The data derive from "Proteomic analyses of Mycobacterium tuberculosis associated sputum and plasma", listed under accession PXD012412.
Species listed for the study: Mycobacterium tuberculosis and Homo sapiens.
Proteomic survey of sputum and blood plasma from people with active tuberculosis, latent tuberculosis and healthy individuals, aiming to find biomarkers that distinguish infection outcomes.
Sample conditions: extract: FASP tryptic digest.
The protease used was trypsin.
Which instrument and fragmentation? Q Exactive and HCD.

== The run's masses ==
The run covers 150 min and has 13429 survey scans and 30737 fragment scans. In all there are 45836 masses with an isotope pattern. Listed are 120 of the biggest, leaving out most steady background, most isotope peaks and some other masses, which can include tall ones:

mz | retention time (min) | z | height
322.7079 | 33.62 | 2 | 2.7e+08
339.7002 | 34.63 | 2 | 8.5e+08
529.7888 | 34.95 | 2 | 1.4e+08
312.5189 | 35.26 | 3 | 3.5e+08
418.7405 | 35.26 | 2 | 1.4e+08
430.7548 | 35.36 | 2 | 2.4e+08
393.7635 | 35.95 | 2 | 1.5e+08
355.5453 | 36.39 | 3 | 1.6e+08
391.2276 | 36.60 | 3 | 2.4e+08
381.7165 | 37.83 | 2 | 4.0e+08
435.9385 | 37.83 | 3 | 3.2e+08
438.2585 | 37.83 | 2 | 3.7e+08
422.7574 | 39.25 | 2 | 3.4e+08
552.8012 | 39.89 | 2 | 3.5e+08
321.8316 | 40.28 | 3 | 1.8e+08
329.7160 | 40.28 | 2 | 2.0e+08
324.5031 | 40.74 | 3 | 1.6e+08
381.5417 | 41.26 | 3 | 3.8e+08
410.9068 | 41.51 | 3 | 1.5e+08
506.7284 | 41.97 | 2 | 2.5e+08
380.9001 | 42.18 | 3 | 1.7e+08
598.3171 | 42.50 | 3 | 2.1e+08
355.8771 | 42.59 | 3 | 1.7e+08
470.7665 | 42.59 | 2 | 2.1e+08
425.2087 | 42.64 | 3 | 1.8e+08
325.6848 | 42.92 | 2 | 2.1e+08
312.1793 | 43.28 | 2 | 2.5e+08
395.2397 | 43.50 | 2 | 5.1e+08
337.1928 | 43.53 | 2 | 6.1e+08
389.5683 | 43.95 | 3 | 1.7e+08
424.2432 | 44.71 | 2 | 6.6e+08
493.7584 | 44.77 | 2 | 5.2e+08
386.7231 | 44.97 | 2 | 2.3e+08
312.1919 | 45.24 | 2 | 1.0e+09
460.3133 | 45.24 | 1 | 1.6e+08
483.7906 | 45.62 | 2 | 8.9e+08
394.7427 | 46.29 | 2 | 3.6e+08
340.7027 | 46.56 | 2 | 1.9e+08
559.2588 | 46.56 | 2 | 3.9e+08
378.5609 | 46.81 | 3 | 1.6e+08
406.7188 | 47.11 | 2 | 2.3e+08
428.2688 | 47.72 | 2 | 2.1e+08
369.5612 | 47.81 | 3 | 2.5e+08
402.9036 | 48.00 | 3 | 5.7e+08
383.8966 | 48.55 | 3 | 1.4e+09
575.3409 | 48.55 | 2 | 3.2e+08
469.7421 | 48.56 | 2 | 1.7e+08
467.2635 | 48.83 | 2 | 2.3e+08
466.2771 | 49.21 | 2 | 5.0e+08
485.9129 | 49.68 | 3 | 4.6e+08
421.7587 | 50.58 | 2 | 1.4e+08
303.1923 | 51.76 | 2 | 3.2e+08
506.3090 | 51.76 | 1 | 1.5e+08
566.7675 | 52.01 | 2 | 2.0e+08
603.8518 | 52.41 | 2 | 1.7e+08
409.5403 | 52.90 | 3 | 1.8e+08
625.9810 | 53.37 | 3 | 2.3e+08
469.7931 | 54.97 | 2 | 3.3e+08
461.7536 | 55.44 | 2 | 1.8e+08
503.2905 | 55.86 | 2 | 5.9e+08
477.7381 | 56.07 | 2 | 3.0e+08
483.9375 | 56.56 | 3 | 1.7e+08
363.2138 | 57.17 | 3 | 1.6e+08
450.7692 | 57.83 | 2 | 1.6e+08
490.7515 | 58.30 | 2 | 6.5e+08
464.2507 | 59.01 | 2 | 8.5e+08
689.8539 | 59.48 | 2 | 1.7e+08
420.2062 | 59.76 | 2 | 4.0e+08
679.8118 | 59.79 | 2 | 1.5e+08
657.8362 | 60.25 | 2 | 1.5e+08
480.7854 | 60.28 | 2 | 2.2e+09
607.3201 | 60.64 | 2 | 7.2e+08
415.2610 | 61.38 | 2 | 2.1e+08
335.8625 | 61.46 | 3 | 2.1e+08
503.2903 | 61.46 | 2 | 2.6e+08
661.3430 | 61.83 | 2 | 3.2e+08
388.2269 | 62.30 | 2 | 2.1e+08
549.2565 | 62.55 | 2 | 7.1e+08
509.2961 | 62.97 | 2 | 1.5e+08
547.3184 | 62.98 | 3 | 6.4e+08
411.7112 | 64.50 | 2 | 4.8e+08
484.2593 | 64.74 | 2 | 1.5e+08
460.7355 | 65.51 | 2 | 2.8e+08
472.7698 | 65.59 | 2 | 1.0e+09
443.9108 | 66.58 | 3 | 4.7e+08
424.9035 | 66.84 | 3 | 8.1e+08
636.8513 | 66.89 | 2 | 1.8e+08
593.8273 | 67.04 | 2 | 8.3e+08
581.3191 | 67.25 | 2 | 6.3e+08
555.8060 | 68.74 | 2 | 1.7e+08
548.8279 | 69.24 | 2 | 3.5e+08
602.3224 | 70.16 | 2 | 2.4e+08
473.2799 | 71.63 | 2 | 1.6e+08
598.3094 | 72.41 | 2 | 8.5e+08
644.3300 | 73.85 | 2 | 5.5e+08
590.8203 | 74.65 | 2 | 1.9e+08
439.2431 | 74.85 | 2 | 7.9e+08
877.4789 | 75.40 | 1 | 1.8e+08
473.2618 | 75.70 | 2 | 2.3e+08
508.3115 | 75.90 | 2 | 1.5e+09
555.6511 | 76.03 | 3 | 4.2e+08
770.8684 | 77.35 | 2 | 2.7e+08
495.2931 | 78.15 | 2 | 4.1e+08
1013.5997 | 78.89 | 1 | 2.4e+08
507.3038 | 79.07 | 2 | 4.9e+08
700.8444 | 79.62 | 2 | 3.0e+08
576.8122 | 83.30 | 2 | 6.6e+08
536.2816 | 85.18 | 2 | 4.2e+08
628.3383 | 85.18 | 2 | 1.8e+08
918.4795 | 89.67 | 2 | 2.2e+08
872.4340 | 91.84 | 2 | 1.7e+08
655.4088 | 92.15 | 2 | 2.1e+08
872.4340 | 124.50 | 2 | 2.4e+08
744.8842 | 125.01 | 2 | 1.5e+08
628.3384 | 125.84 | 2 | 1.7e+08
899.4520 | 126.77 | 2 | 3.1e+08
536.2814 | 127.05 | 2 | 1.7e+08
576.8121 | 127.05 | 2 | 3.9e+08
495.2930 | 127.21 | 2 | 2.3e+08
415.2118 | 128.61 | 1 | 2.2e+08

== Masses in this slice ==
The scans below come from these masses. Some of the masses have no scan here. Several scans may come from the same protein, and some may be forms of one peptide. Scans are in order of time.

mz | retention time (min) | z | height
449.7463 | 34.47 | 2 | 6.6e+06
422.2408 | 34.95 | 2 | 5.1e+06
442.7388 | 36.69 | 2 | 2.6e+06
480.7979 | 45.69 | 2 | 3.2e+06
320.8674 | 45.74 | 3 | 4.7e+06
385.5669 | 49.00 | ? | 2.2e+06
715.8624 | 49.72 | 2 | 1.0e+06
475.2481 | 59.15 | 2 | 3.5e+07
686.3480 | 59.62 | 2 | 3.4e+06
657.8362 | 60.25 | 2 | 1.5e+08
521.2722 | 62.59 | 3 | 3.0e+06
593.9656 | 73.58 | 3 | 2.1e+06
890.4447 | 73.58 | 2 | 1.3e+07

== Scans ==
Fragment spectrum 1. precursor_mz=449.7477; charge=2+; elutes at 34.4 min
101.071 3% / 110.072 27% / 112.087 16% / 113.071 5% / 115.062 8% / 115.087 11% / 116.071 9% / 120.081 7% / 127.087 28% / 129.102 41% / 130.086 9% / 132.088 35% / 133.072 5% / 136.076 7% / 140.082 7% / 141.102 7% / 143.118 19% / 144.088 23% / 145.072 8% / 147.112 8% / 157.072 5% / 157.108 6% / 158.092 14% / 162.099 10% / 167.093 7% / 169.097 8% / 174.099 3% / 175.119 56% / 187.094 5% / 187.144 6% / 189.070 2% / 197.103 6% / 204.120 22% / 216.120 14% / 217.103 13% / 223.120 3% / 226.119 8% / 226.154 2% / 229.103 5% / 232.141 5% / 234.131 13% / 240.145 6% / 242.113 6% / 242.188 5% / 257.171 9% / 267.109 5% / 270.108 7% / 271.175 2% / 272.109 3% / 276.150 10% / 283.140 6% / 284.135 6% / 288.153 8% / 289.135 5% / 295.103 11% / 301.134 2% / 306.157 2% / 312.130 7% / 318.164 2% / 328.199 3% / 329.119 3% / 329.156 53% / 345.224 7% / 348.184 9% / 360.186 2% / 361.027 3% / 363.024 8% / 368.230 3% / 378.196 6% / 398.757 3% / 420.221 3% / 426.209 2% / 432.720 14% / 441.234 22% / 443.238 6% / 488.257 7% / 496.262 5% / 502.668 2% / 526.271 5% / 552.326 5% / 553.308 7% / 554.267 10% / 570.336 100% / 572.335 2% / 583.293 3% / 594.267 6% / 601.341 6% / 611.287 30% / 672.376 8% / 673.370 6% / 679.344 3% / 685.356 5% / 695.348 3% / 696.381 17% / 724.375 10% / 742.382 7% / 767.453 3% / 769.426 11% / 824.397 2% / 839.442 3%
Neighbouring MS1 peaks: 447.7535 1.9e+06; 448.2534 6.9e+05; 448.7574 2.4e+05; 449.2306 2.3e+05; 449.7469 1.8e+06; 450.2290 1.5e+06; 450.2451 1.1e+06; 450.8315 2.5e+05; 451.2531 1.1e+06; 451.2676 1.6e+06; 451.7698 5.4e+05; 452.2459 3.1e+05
Proposed peptides:
1. RPQD(+57.02)GLR, probability 30%
2. DGRPQAVR, probability 5%
Protein: Unconventional myosin-XV (MYO15A, Q9UKN7), if the peptide is right
Peaks accounted for, assuming the first: {"imm(Q)": 101.071, "imm(R-NH3)": 112.087, "y(1)-H2O": 157.108, "y(1)-NH3": 158.092, "y(1)": 175.119, "y(2)-NH3": 271.175, "y(3)-NH3": 328.199, "y(3)": 345.224, "prec-NH3^2+": 441.234, "a(4)": 526.271, "b(4)": 554.267, "a(5)": 583.293, "b(5)-NH3": 594.267, "b(5)": 611.287, "a(6)": 696.381, "b(6)": 724.375, "y(6)": 742.382}

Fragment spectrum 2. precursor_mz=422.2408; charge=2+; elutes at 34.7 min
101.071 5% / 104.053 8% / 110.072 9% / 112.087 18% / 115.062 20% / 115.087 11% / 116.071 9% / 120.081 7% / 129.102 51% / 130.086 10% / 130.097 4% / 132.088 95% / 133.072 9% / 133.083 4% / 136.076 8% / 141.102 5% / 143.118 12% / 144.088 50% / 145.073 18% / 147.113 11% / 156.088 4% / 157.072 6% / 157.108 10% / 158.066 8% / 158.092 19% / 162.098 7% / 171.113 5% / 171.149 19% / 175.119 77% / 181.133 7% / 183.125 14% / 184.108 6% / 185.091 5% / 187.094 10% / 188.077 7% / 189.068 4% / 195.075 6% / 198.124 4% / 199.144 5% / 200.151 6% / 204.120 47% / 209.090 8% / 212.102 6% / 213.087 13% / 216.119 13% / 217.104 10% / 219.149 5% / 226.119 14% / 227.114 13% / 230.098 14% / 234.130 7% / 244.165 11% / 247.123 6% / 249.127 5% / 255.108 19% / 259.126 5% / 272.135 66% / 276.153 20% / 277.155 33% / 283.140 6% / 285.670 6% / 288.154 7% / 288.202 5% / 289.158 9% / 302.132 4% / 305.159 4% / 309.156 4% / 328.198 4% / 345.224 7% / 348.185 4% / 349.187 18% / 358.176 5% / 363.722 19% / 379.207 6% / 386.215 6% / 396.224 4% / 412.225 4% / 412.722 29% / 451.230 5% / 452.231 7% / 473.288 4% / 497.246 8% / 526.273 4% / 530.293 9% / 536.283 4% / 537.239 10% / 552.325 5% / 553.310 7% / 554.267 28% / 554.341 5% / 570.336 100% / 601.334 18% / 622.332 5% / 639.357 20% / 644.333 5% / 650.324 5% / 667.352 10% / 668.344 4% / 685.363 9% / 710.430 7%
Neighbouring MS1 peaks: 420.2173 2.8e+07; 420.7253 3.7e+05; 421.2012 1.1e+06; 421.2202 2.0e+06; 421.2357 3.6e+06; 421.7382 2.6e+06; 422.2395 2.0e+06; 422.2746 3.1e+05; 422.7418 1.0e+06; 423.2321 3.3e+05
Proposed peptides:
1. RPQDGLR via the M+2 peak, probability 70%
Protein: Unconventional myosin-XV (MYO15A, Q9UKN7), if the peptide is right
Peaks accounted for: {"imm(Q)": 101.071, "imm(R-NH3)": 112.087, "y(1)-H2O": 157.108, "y(1)-NH3": 158.092, "y(1)": 175.119, "b(4)^2+": 249.127, "y(2)": 288.202, "y(3)-NH3": 328.198, "y(3)": 345.224, "prec-NH3^2+": 412.722, "b(4)": 497.246, "a(5)": 526.273, "b(5)-NH3": 537.239, "b(5)": 554.267, "a(6)": 639.357, "b(6)-NH3": 650.324, "b(6)": 667.352, "y(6)": 685.363}

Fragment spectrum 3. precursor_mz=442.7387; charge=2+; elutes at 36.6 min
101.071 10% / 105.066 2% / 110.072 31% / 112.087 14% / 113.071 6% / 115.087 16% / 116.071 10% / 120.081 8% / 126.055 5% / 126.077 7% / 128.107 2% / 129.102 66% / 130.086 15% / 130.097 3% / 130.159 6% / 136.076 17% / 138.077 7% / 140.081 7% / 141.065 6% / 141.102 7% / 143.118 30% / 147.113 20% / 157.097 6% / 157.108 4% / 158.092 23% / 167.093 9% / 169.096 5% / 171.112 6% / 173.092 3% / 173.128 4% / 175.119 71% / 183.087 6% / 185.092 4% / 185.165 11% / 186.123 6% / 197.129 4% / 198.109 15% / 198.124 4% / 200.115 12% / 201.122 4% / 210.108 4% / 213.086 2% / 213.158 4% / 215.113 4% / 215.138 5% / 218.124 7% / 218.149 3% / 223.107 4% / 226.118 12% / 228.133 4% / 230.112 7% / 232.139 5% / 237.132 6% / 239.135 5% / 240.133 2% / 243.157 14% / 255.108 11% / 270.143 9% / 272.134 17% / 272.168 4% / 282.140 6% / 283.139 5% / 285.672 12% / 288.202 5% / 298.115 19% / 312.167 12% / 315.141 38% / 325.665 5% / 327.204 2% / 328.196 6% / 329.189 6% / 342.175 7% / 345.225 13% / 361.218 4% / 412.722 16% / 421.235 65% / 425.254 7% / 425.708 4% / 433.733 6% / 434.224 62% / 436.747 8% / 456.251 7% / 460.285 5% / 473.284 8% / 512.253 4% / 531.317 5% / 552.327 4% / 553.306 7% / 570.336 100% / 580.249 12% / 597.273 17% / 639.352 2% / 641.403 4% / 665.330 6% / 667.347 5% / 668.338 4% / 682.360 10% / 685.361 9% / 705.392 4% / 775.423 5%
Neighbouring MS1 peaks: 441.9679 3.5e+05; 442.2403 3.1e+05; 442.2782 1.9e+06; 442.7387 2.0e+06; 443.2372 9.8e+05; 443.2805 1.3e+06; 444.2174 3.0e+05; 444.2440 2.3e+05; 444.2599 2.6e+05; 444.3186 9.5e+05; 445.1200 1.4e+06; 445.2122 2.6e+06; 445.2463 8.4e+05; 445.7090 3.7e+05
Proposed peptides:
1. (+43.01)-RPQDGLR, probability 85%
Protein: Unconventional myosin-XV (MYO15A, Q9UKN7)
Peaks accounted for: {"imm(Q)": 101.071, "imm(R-NH3)": 112.087, "y(1)-H2O": 157.108, "y(1)-NH3": 158.092, "y(1)": 175.119, "b(1)": 200.115, "y(2)": 288.202, "y(3)-NH3": 328.196, "y(3)": 345.225, "prec-H2O^2+": 433.733, "prec-NH3^2+": 434.224, "b(5)-NH3": 580.249, "b(5)": 597.273, "y(6)-H2O": 667.347, "y(6)-NH3": 668.338, "y(6)": 685.361}

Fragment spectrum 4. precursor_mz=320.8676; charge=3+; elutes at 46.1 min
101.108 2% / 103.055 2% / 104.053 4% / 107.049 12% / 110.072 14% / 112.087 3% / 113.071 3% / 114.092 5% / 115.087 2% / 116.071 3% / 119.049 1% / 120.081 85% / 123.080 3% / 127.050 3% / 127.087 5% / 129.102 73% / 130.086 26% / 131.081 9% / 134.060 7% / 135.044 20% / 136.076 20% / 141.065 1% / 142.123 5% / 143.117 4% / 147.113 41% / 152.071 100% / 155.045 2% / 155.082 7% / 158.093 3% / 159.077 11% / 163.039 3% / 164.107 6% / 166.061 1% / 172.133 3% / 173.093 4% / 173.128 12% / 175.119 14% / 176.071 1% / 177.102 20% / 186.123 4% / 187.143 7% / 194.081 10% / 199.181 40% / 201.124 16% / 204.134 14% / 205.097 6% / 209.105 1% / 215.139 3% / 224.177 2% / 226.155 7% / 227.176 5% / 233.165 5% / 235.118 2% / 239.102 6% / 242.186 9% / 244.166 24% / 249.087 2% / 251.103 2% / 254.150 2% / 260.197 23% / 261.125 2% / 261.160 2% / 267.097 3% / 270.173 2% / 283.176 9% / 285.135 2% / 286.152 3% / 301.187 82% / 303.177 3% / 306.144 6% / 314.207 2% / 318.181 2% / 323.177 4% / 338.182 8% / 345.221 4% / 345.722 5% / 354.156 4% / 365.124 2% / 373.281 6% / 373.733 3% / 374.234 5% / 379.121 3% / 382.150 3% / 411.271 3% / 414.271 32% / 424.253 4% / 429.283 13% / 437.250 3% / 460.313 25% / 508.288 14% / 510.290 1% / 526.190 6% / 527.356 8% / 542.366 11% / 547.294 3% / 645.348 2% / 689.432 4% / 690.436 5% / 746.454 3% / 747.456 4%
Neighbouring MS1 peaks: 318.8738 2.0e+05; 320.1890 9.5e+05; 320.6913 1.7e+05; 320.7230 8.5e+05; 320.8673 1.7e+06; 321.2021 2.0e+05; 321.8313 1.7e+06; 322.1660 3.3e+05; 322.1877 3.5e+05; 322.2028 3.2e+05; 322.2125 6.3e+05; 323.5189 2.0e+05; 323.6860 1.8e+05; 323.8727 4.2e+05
Proposed peptides:
1. ITGFLKPGK, probability 99%
Protein: Lipopolysaccharide-binding protein (LBP, P18428)
Peaks accounted for: {"imm(K)": 101.108, "imm(F)": 120.081, "y(1)-H2O": 129.102, "y(1)-NH3": 130.086, "y(1)": 147.113, "y(2)-H2O": 186.123, "a(2)": 187.143, "y(2)": 204.134, "b(2)": 215.139, "a(3)": 244.166, "b(3)-H2O": 254.150, "y(3)-H2O": 283.176, "y(3)": 301.187, "int. TGF": 306.144, "int. GFL": 318.181, "y(6)^2+": 345.221, "y(7)^2+": 373.733, "y(4)-H2O": 411.271, "y(8)^2+": 424.253, "y(4)": 429.283, "y(5)": 542.366, "y(6)": 689.432, "y(7)": 746.454}

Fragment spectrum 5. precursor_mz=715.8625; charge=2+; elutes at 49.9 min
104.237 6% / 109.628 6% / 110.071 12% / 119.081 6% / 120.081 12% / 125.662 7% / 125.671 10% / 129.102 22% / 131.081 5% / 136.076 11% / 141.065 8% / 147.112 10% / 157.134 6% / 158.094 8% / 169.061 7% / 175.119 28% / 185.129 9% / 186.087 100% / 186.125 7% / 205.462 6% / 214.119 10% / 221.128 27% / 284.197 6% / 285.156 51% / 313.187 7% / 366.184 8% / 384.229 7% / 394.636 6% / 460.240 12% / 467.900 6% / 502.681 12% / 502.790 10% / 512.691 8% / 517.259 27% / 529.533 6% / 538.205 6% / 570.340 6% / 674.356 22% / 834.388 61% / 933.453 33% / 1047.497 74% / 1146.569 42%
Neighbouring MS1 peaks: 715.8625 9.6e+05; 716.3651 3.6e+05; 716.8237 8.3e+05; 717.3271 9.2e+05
Proposed peptides:
1. ANVVNVC(+57.02)GNQSIR, probability 99%
Protein: Eosinophil cationic protein (RNASE3, P12724)
Peaks accounted for: {"a(2)": 158.094, "b(2)-NH3": 169.061, "y(1)": 175.119, "b(2)": 186.087, "int. NV-CO": 186.125, "int. NV": 214.119, "b(3)": 285.156, "int. NVV": 313.187, "y(6)": 674.356, "y(7)": 834.388, "y(8)": 933.453, "y(9)": 1047.497, "y(10)": 1146.569}

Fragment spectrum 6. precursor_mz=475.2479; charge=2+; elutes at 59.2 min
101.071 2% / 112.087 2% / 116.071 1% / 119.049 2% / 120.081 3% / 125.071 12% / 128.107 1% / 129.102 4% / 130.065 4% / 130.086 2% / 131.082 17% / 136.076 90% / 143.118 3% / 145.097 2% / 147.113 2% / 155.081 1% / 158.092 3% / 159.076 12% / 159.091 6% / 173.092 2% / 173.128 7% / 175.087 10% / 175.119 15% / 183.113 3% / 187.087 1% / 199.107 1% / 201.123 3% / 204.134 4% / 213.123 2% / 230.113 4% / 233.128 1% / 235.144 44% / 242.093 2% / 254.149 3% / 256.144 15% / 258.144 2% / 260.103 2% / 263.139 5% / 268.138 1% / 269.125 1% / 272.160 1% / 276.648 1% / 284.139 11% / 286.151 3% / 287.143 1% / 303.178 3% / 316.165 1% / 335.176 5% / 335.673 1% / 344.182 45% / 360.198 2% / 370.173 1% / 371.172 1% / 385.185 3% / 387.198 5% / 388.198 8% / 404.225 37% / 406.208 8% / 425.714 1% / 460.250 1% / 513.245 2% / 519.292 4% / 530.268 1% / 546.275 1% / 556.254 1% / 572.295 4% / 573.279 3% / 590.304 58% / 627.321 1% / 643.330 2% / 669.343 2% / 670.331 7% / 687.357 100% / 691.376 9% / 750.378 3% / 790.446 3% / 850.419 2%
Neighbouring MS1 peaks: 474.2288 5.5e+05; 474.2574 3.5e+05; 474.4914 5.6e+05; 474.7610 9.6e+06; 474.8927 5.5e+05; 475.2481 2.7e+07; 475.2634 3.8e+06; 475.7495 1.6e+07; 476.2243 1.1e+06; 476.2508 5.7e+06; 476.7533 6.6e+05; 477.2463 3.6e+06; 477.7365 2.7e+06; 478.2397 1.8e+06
Proposed peptides:
1. VYPWTQR, probability 99%
Protein: Hemoglobin subunit beta (HBB, P68871) (or a close relative)
Peaks accounted for: {"imm(Q)": 101.071, "imm(R-NH3)": 112.087, "imm(Y)": 136.076, "y(1)-NH3": 158.092, "imm(W)": 159.091, "y(1)": 175.119, "int. TQ": 230.113, "a(2)": 235.144, "int. PW-CO": 256.144, "b(2)": 263.139, "int. PW": 284.139, "y(2)-NH3": 286.151, "y(4)-NH3^2+": 287.143, "y(2)": 303.178, "y(5)-H2O^2+": 335.176, "y(5)-NH3^2+": 335.673, "y(5)^2+": 344.182, "int. PWT": 385.185, "y(3)-NH3": 387.198, "y(3)": 404.225, "y(6)^2+": 425.714, "int. PWTQ": 513.245, "b(4)": 546.275, "y(4)-H2O": 572.295, "y(4)-NH3": 573.279, "y(4)": 590.304, "y(5)-H2O": 669.343, "y(5)-NH3": 670.331, "y(5)": 687.357, "y(6)": 850.419}

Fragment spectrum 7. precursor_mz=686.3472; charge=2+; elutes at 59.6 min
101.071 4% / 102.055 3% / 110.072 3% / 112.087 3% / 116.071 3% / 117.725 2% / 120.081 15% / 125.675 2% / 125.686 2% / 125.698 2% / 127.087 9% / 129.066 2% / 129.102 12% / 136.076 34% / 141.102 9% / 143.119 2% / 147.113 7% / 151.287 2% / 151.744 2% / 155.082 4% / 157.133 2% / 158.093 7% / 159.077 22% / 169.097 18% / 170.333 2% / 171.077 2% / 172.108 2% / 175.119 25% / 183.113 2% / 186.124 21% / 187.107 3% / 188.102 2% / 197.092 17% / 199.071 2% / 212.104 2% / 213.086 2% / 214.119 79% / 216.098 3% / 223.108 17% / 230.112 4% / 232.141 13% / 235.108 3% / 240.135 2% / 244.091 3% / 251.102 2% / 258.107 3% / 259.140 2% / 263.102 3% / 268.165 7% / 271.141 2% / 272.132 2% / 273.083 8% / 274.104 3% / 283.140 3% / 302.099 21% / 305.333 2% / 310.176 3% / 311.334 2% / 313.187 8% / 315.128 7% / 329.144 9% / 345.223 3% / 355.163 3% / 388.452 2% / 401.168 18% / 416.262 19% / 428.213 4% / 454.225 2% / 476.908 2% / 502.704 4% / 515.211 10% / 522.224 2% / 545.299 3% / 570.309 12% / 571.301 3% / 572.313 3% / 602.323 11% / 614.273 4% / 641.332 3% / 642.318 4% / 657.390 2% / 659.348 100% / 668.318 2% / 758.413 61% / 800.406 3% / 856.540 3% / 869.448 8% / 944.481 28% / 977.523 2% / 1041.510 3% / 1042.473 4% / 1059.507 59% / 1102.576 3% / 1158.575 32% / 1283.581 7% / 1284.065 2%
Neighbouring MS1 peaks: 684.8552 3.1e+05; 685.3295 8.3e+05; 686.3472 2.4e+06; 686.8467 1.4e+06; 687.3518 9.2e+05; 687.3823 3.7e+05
Proposed peptides:
1. VNVDE(+57.02)VGGEALGR, probability 90%
Protein: Hemoglobin subunit beta (HBB, P68871) (or a close relative)
Peaks accounted for: {"imm(E)": 102.055, "imm(R-NH3)": 112.087, "y(1)-NH3": 158.093, "y(1)": 175.119, "a(2)": 186.124, "b(2)-NH3": 197.092, "b(2)": 214.119, "y(2)": 232.141, "int. GGE": 244.091, "int. GEA": 258.107, "int. DE(+57.02)-CO": 274.104, "int. DE(+57.02)": 302.099, "b(3)": 313.187, "int. GGEA": 315.128, "int. NVD": 329.144, "y(3)": 345.223, "int. VDE(+57.02)": 401.168, "y(4)": 416.262, "b(4)": 428.213, "int. NVDE(+57.02)": 515.211, "y(5)": 545.299, "y(6)": 602.323, "b(5)": 614.273, "y(7)-H2O": 641.332, "y(7)-NH3": 642.318, "y(7)": 659.348, "y(8)": 758.413, "y(9)": 944.481, "y(10)-NH3": 1042.473, "y(10)": 1059.507, "y(11)": 1158.575}

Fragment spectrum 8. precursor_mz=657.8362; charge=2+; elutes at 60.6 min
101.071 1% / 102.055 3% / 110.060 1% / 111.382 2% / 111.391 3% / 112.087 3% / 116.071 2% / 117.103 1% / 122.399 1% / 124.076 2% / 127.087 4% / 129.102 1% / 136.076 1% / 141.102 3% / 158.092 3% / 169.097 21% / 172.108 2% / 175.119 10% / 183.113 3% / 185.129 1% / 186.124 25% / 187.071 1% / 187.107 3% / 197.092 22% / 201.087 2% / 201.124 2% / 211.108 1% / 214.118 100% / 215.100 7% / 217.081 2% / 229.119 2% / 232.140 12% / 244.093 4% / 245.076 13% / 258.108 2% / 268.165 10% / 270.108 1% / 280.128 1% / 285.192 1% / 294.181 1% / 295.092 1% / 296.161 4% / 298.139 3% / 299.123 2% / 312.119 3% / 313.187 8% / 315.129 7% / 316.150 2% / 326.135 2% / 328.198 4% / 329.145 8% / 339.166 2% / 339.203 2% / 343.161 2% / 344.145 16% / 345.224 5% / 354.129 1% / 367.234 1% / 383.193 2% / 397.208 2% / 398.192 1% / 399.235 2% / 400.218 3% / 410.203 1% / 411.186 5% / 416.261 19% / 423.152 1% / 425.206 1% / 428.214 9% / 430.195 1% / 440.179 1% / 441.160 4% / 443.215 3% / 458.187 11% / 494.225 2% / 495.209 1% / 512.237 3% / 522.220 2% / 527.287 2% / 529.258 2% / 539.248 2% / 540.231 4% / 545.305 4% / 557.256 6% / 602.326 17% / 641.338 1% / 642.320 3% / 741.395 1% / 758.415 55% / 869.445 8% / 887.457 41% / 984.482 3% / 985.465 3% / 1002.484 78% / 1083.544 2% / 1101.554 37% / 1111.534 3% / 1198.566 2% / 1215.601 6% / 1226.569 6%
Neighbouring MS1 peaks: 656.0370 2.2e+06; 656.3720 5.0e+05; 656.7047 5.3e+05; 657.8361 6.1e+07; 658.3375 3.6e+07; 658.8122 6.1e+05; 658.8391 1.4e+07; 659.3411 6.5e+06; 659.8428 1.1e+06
Against scan 7, this peptide measures about 57.02 Da lighter. The peaks in common include that scan's b(4), y(1), y(2), y(3), y(4), y(5), y(6) and y(8). Shifted by that mass: scan 7's b(5) to 557.256, y(9) to 887.457, y(10) to 1002.484, y(11) to 1101.554.
Proposed peptides:
1. VNVDEVGGEALGR, probability 99%
Protein: Hemoglobin subunit beta (HBB, P68871) (or a close relative)
Peaks accounted for: {"imm(E)": 102.055, "imm(R-NH3)": 112.087, "y(1)-NH3": 158.092, "y(1)": 175.119, "int. AL": 185.129, "a(2)": 186.124, "int. GE": 187.071, "b(2)-NH3": 197.092, "int. EA": 201.087, "int. EV-CO": 201.124, "int. EV-H2O": 211.108, "b(2)": 214.118, "int. DE-CO": 217.081, "int. EV": 229.119, "y(2)": 232.140, "int. GGE": 244.093, "int. DE": 245.076, "int. GEA": 258.108, "a(3)": 285.192, "b(3)-NH3": 296.161, "b(3)": 313.187, "int. GGEA": 315.129, "int. VDE-H2O": 326.135, "y(3)-NH3": 328.198, "int. NVD": 329.145, "int. EVGG": 343.161, "int. VDE": 344.145, "y(3)": 345.224, "y(4)-NH3": 399.235, "a(4)": 400.218, "b(4)-H2O": 410.203, "b(4)-NH3": 411.186, "y(4)": 416.261, "b(4)": 428.214, "int. VDEV": 443.215, "int. NVDE": 458.187, "a(5)": 529.258, "b(5)-H2O": 539.248, "b(5)-NH3": 540.231, "y(5)": 545.305, "b(5)": 557.256, "y(6)": 602.326, "y(7)-H2O": 641.338, "y(7)-NH3": 642.320, "y(8)-NH3": 741.395, "y(8)": 758.415, "y(9)-H2O": 869.445, "y(9)": 887.457, "y(10)-H2O": 984.482, "y(10)-NH3": 985.465, "y(10)": 1002.484, "y(11)": 1101.554, "y(12)-NH3": 1198.566, "y(12)": 1215.601}

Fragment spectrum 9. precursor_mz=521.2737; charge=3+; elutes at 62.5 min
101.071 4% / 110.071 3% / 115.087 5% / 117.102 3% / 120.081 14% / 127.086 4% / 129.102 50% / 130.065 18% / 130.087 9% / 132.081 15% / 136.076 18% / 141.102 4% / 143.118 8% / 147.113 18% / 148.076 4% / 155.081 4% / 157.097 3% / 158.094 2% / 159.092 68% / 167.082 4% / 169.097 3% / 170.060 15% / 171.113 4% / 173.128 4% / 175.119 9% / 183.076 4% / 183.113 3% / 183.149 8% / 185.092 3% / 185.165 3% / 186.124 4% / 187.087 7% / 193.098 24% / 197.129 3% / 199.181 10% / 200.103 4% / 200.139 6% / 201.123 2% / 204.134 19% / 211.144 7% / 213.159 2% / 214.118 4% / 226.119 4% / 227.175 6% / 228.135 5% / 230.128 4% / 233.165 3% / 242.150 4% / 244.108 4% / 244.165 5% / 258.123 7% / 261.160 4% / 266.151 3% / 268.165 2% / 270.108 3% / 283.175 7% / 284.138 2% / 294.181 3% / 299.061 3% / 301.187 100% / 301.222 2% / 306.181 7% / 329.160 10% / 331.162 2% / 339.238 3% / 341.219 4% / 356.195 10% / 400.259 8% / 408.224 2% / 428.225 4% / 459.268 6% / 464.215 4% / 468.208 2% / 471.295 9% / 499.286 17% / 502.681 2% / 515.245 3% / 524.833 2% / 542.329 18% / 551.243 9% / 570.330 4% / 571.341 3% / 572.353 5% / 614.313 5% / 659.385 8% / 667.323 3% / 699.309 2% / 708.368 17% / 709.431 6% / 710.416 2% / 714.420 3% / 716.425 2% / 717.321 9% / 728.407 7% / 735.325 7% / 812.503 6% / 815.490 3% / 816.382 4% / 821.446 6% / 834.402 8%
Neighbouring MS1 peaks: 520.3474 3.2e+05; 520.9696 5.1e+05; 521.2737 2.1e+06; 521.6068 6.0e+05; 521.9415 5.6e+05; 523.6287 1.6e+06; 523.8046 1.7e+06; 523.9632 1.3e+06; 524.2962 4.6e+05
Proposed peptides:
1. GYKDSPSVWAAVPGK, probability 99%
Protein: Profilin-1 (PFN1, P07737)
Peaks accounted for: {"int. PG-CO": 127.086, "y(1)-H2O": 129.102, "y(1)-NH3": 130.087, "imm(Y)": 136.076, "int. AV-CO": 143.118, "y(1)": 147.113, "int. PG": 155.081, "int. SP-CO": 157.097, "imm(W)": 159.092, "int. SP-H2O": 167.082, "int. AV": 171.113, "int. SP": 185.092, "y(2)-H2O": 186.124, "a(2)": 193.098, "int. VP": 197.129, "y(2)": 204.134, "int. WA-CO": 230.128, "int. AAV": 242.150, "int. WA": 258.123, "int. AVP": 268.165, "y(3)-H2O": 283.175, "y(3)": 301.187, "int. WAA": 329.160, "int. KDS": 331.162, "y(7)-NH3^2+": 356.195, "y(4)": 400.259, "b(4)": 464.215, "y(5)": 471.295, "y(6)": 542.329, "b(5)": 551.243, "b(7)-H2O": 717.321, "y(7)": 728.407, "b(7)": 735.325, "b(8)-H2O": 816.382, "b(8)": 834.402}

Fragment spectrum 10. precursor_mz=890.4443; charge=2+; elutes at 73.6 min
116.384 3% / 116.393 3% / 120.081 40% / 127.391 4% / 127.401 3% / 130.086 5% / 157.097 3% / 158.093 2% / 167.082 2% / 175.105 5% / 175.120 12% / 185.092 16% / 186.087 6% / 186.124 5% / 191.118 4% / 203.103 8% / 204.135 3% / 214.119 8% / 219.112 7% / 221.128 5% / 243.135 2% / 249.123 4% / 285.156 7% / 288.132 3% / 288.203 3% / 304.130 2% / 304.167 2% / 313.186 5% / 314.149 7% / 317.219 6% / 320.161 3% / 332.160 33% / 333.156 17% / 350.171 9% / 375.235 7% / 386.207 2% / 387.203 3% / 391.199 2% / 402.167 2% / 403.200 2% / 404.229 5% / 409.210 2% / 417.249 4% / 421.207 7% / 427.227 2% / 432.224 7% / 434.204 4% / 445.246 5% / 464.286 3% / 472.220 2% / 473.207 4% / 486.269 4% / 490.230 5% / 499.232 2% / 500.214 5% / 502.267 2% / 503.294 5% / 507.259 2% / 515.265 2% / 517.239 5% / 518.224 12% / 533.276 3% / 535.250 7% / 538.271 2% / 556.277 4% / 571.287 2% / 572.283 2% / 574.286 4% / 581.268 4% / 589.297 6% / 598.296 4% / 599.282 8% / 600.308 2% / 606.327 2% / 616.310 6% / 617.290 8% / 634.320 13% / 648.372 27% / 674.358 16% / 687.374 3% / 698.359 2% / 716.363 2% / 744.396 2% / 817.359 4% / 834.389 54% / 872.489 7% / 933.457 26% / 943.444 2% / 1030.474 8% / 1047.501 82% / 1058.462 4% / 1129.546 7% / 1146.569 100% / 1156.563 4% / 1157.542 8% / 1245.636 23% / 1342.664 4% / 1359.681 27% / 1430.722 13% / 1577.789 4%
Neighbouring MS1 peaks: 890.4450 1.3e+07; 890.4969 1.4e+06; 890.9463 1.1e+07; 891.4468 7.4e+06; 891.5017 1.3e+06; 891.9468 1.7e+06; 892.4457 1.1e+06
Relative to scan 5, the neutral mass is about 349.16 Da heavier. Recurring here: that scan's y(1), y(6), y(7), y(8), y(9) and y(10). Shifted by that mass: that scan's b(2) to 535.250 (b(5) here), b(3) to 634.320 (b(6) here).
Proposed peptides:
1. TTFANVVNVC(+57.02)GNQSIR, probability 99%
Protein: Eosinophil cationic protein (RNASE3, P12724)
Peaks accounted for: {"imm(F)": 120.081, "y(1)-NH3": 158.093, "a(2)": 175.105, "y(1)": 175.120, "b(2)-H2O": 185.092, "int. AN": 186.087, "int. NV-CO": 186.124, "int. FA-CO": 191.118, "b(2)": 203.103, "int. NV": 214.119, "int. FA": 219.112, "int. TF-CO": 221.128, "int. TF": 249.123, "int. ANV": 285.156, "y(2)": 288.203, "int. NVV": 313.186, "int. TFA": 320.161, "b(3)-H2O": 332.160, "int. FAN": 333.156, "b(3)": 350.171, "y(3)": 375.235, "b(4)-H2O": 403.200, "b(4)": 421.207, "int. NVVN": 427.227, "int. FANV": 432.224, "int. TFAN": 434.204, "y(4)-NH3": 486.269, "y(4)": 503.294, "a(5)": 507.259, "b(5)-H2O": 517.239, "b(5)-NH3": 518.224, "b(5)": 535.250, "y(5)-NH3": 600.308, "a(6)": 606.327, "b(6)-H2O": 616.310, "b(6)-NH3": 617.290, "b(6)": 634.320, "y(6)": 674.358, "b(7)-NH3": 716.363, "y(7)-NH3": 817.359, "y(7)": 834.389, "y(8)": 933.457, "y(9)-NH3": 1030.474, "y(9)": 1047.501, "y(10)-NH3": 1129.546, "y(10)": 1146.569, "y(11)": 1245.636, "y(12)-NH3": 1342.664, "y(12)": 1359.681, "y(13)": 1430.722, "y(14)": 1577.789}

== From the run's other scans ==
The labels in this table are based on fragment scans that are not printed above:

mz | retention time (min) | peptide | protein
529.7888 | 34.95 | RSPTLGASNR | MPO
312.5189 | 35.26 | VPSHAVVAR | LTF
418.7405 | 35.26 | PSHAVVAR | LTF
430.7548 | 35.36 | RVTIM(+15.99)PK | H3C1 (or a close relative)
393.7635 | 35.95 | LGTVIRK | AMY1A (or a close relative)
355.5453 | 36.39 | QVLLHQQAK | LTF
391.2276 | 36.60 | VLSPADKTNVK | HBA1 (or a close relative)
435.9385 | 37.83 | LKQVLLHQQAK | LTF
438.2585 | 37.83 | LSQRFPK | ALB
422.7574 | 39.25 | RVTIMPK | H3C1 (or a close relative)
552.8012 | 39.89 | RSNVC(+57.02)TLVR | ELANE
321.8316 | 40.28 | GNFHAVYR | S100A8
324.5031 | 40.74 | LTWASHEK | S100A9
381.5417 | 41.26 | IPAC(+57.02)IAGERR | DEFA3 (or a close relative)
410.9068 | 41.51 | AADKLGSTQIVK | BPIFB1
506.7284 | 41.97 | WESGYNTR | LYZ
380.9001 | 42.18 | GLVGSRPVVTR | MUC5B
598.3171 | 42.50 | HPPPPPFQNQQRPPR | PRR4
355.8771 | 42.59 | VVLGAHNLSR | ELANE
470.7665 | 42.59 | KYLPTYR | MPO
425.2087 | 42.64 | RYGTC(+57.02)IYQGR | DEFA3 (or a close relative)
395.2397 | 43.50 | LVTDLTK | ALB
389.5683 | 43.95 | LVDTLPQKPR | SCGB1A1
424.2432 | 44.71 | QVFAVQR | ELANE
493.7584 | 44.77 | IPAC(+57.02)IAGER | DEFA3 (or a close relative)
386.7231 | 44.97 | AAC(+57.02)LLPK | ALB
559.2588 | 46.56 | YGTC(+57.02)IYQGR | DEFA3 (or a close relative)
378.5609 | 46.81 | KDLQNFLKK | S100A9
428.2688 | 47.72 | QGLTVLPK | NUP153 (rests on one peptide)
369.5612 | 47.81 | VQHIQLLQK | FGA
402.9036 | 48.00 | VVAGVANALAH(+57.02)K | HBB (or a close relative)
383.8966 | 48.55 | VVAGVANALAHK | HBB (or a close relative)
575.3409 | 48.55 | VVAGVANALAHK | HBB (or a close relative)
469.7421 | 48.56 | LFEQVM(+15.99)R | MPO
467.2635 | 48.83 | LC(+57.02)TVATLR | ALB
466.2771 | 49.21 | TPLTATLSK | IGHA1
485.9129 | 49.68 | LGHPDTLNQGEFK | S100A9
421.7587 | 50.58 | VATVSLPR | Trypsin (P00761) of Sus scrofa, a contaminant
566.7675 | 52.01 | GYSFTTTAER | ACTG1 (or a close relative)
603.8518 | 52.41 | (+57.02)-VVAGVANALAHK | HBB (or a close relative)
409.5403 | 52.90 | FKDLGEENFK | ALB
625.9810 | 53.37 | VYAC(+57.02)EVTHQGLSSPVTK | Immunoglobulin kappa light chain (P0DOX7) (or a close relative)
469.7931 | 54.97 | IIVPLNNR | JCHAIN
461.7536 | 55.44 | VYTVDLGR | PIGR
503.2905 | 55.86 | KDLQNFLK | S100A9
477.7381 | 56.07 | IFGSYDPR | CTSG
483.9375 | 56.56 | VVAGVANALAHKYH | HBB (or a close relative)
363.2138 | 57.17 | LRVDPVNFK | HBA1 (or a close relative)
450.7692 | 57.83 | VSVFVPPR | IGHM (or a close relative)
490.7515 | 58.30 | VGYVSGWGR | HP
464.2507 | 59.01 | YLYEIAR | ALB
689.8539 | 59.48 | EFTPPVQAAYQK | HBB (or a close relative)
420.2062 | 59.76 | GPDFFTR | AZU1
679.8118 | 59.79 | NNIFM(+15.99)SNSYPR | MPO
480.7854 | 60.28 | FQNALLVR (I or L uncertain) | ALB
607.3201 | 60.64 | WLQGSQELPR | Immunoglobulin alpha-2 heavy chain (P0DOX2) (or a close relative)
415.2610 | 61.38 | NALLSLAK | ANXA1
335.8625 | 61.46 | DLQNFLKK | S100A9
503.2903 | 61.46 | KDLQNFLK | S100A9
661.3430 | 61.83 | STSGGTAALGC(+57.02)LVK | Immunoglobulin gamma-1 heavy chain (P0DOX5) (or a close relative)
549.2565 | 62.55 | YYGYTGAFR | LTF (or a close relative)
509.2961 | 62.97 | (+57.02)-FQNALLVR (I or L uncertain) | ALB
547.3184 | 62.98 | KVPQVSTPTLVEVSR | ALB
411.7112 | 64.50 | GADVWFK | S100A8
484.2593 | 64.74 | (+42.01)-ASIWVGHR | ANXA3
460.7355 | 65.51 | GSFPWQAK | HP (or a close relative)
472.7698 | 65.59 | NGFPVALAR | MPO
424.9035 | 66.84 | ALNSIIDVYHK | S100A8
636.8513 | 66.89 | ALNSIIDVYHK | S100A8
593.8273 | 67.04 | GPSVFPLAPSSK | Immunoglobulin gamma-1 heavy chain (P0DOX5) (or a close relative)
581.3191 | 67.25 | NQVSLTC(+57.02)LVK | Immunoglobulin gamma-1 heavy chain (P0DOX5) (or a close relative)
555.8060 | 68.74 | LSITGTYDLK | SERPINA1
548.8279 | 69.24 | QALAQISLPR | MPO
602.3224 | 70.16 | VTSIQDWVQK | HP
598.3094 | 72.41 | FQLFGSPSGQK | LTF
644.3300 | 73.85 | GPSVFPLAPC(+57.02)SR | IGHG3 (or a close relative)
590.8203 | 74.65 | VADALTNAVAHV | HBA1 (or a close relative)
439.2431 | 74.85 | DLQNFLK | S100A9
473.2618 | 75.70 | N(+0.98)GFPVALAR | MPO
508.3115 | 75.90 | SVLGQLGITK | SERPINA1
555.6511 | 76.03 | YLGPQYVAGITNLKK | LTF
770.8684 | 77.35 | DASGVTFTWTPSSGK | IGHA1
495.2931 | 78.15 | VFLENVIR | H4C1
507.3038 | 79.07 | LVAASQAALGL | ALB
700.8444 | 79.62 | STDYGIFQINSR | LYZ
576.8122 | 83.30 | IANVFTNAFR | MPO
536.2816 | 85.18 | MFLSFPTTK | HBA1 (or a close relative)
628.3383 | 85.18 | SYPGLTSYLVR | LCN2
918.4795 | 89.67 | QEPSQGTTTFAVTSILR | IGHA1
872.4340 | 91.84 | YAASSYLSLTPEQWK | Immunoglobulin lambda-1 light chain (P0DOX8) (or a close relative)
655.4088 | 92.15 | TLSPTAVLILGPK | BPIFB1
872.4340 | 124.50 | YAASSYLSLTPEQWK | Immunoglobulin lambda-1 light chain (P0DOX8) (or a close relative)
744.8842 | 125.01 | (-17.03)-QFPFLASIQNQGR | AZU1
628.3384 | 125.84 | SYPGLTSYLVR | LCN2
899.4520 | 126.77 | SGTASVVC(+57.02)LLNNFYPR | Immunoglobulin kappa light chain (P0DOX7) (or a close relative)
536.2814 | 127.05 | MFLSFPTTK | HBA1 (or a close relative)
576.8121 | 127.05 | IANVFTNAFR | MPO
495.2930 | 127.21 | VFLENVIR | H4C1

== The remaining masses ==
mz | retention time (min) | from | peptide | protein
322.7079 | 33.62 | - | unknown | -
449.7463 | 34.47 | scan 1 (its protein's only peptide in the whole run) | RPQD(+57.02)GLR (only a guess) | MYO15A, if the peptide is right (rests on one peptide)
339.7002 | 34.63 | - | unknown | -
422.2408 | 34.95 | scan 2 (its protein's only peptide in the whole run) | RPQDGLR via the M+2 peak (uncertain) | MYO15A, if the peptide is right (rests on one peptide)
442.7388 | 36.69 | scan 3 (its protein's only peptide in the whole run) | (+43.01)-RPQDGLR | MYO15A (rests on one peptide)
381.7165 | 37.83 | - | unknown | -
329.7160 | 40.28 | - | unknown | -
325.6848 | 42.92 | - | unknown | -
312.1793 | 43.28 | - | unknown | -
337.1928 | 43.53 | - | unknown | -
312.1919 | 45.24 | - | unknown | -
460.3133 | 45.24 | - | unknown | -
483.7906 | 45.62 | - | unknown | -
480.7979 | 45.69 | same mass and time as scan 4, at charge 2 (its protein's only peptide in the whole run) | ITGFLKPGK | LBP (rests on one peptide)
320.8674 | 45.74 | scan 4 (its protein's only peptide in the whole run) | ITGFLKPGK | LBP (rests on one peptide)
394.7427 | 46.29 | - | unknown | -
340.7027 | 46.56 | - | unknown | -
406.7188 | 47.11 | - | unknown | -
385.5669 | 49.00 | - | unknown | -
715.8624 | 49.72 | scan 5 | ANVVNVC(+57.02)GNQSIR | RNASE3
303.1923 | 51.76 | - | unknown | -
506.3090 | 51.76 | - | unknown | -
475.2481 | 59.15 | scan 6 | VYPWTQR | HBB (or a close relative)
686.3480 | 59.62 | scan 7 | VNVDE(+57.02)VGGEALGR | HBB (or a close relative)
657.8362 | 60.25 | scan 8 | VNVDEVGGEALGR | HBB (or a close relative)
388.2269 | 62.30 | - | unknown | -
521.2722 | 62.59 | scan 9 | GYKDSPSVWAAVPGK | PFN1
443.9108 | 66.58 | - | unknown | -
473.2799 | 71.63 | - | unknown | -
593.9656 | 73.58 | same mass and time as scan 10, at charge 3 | TTFANVVNVC(+57.02)GNQSIR | RNASE3
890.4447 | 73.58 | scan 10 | TTFANVVNVC(+57.02)GNQSIR | RNASE3
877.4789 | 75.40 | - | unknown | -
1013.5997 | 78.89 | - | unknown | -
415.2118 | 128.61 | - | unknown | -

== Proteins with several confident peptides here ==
- Scans 5 and 10: 2 peptides of Eosinophil cationic protein (RNASE3, P12724). These scans cover residues 73-88 of its 160 residues.
- Scans 6, 7 and 8: 2 peptides of Hemoglobin subunit beta (HBB, P68871). These scans cover residues 19-31 and 35-41 of its 147 residues. 1 of the peptides could also come from a close relative.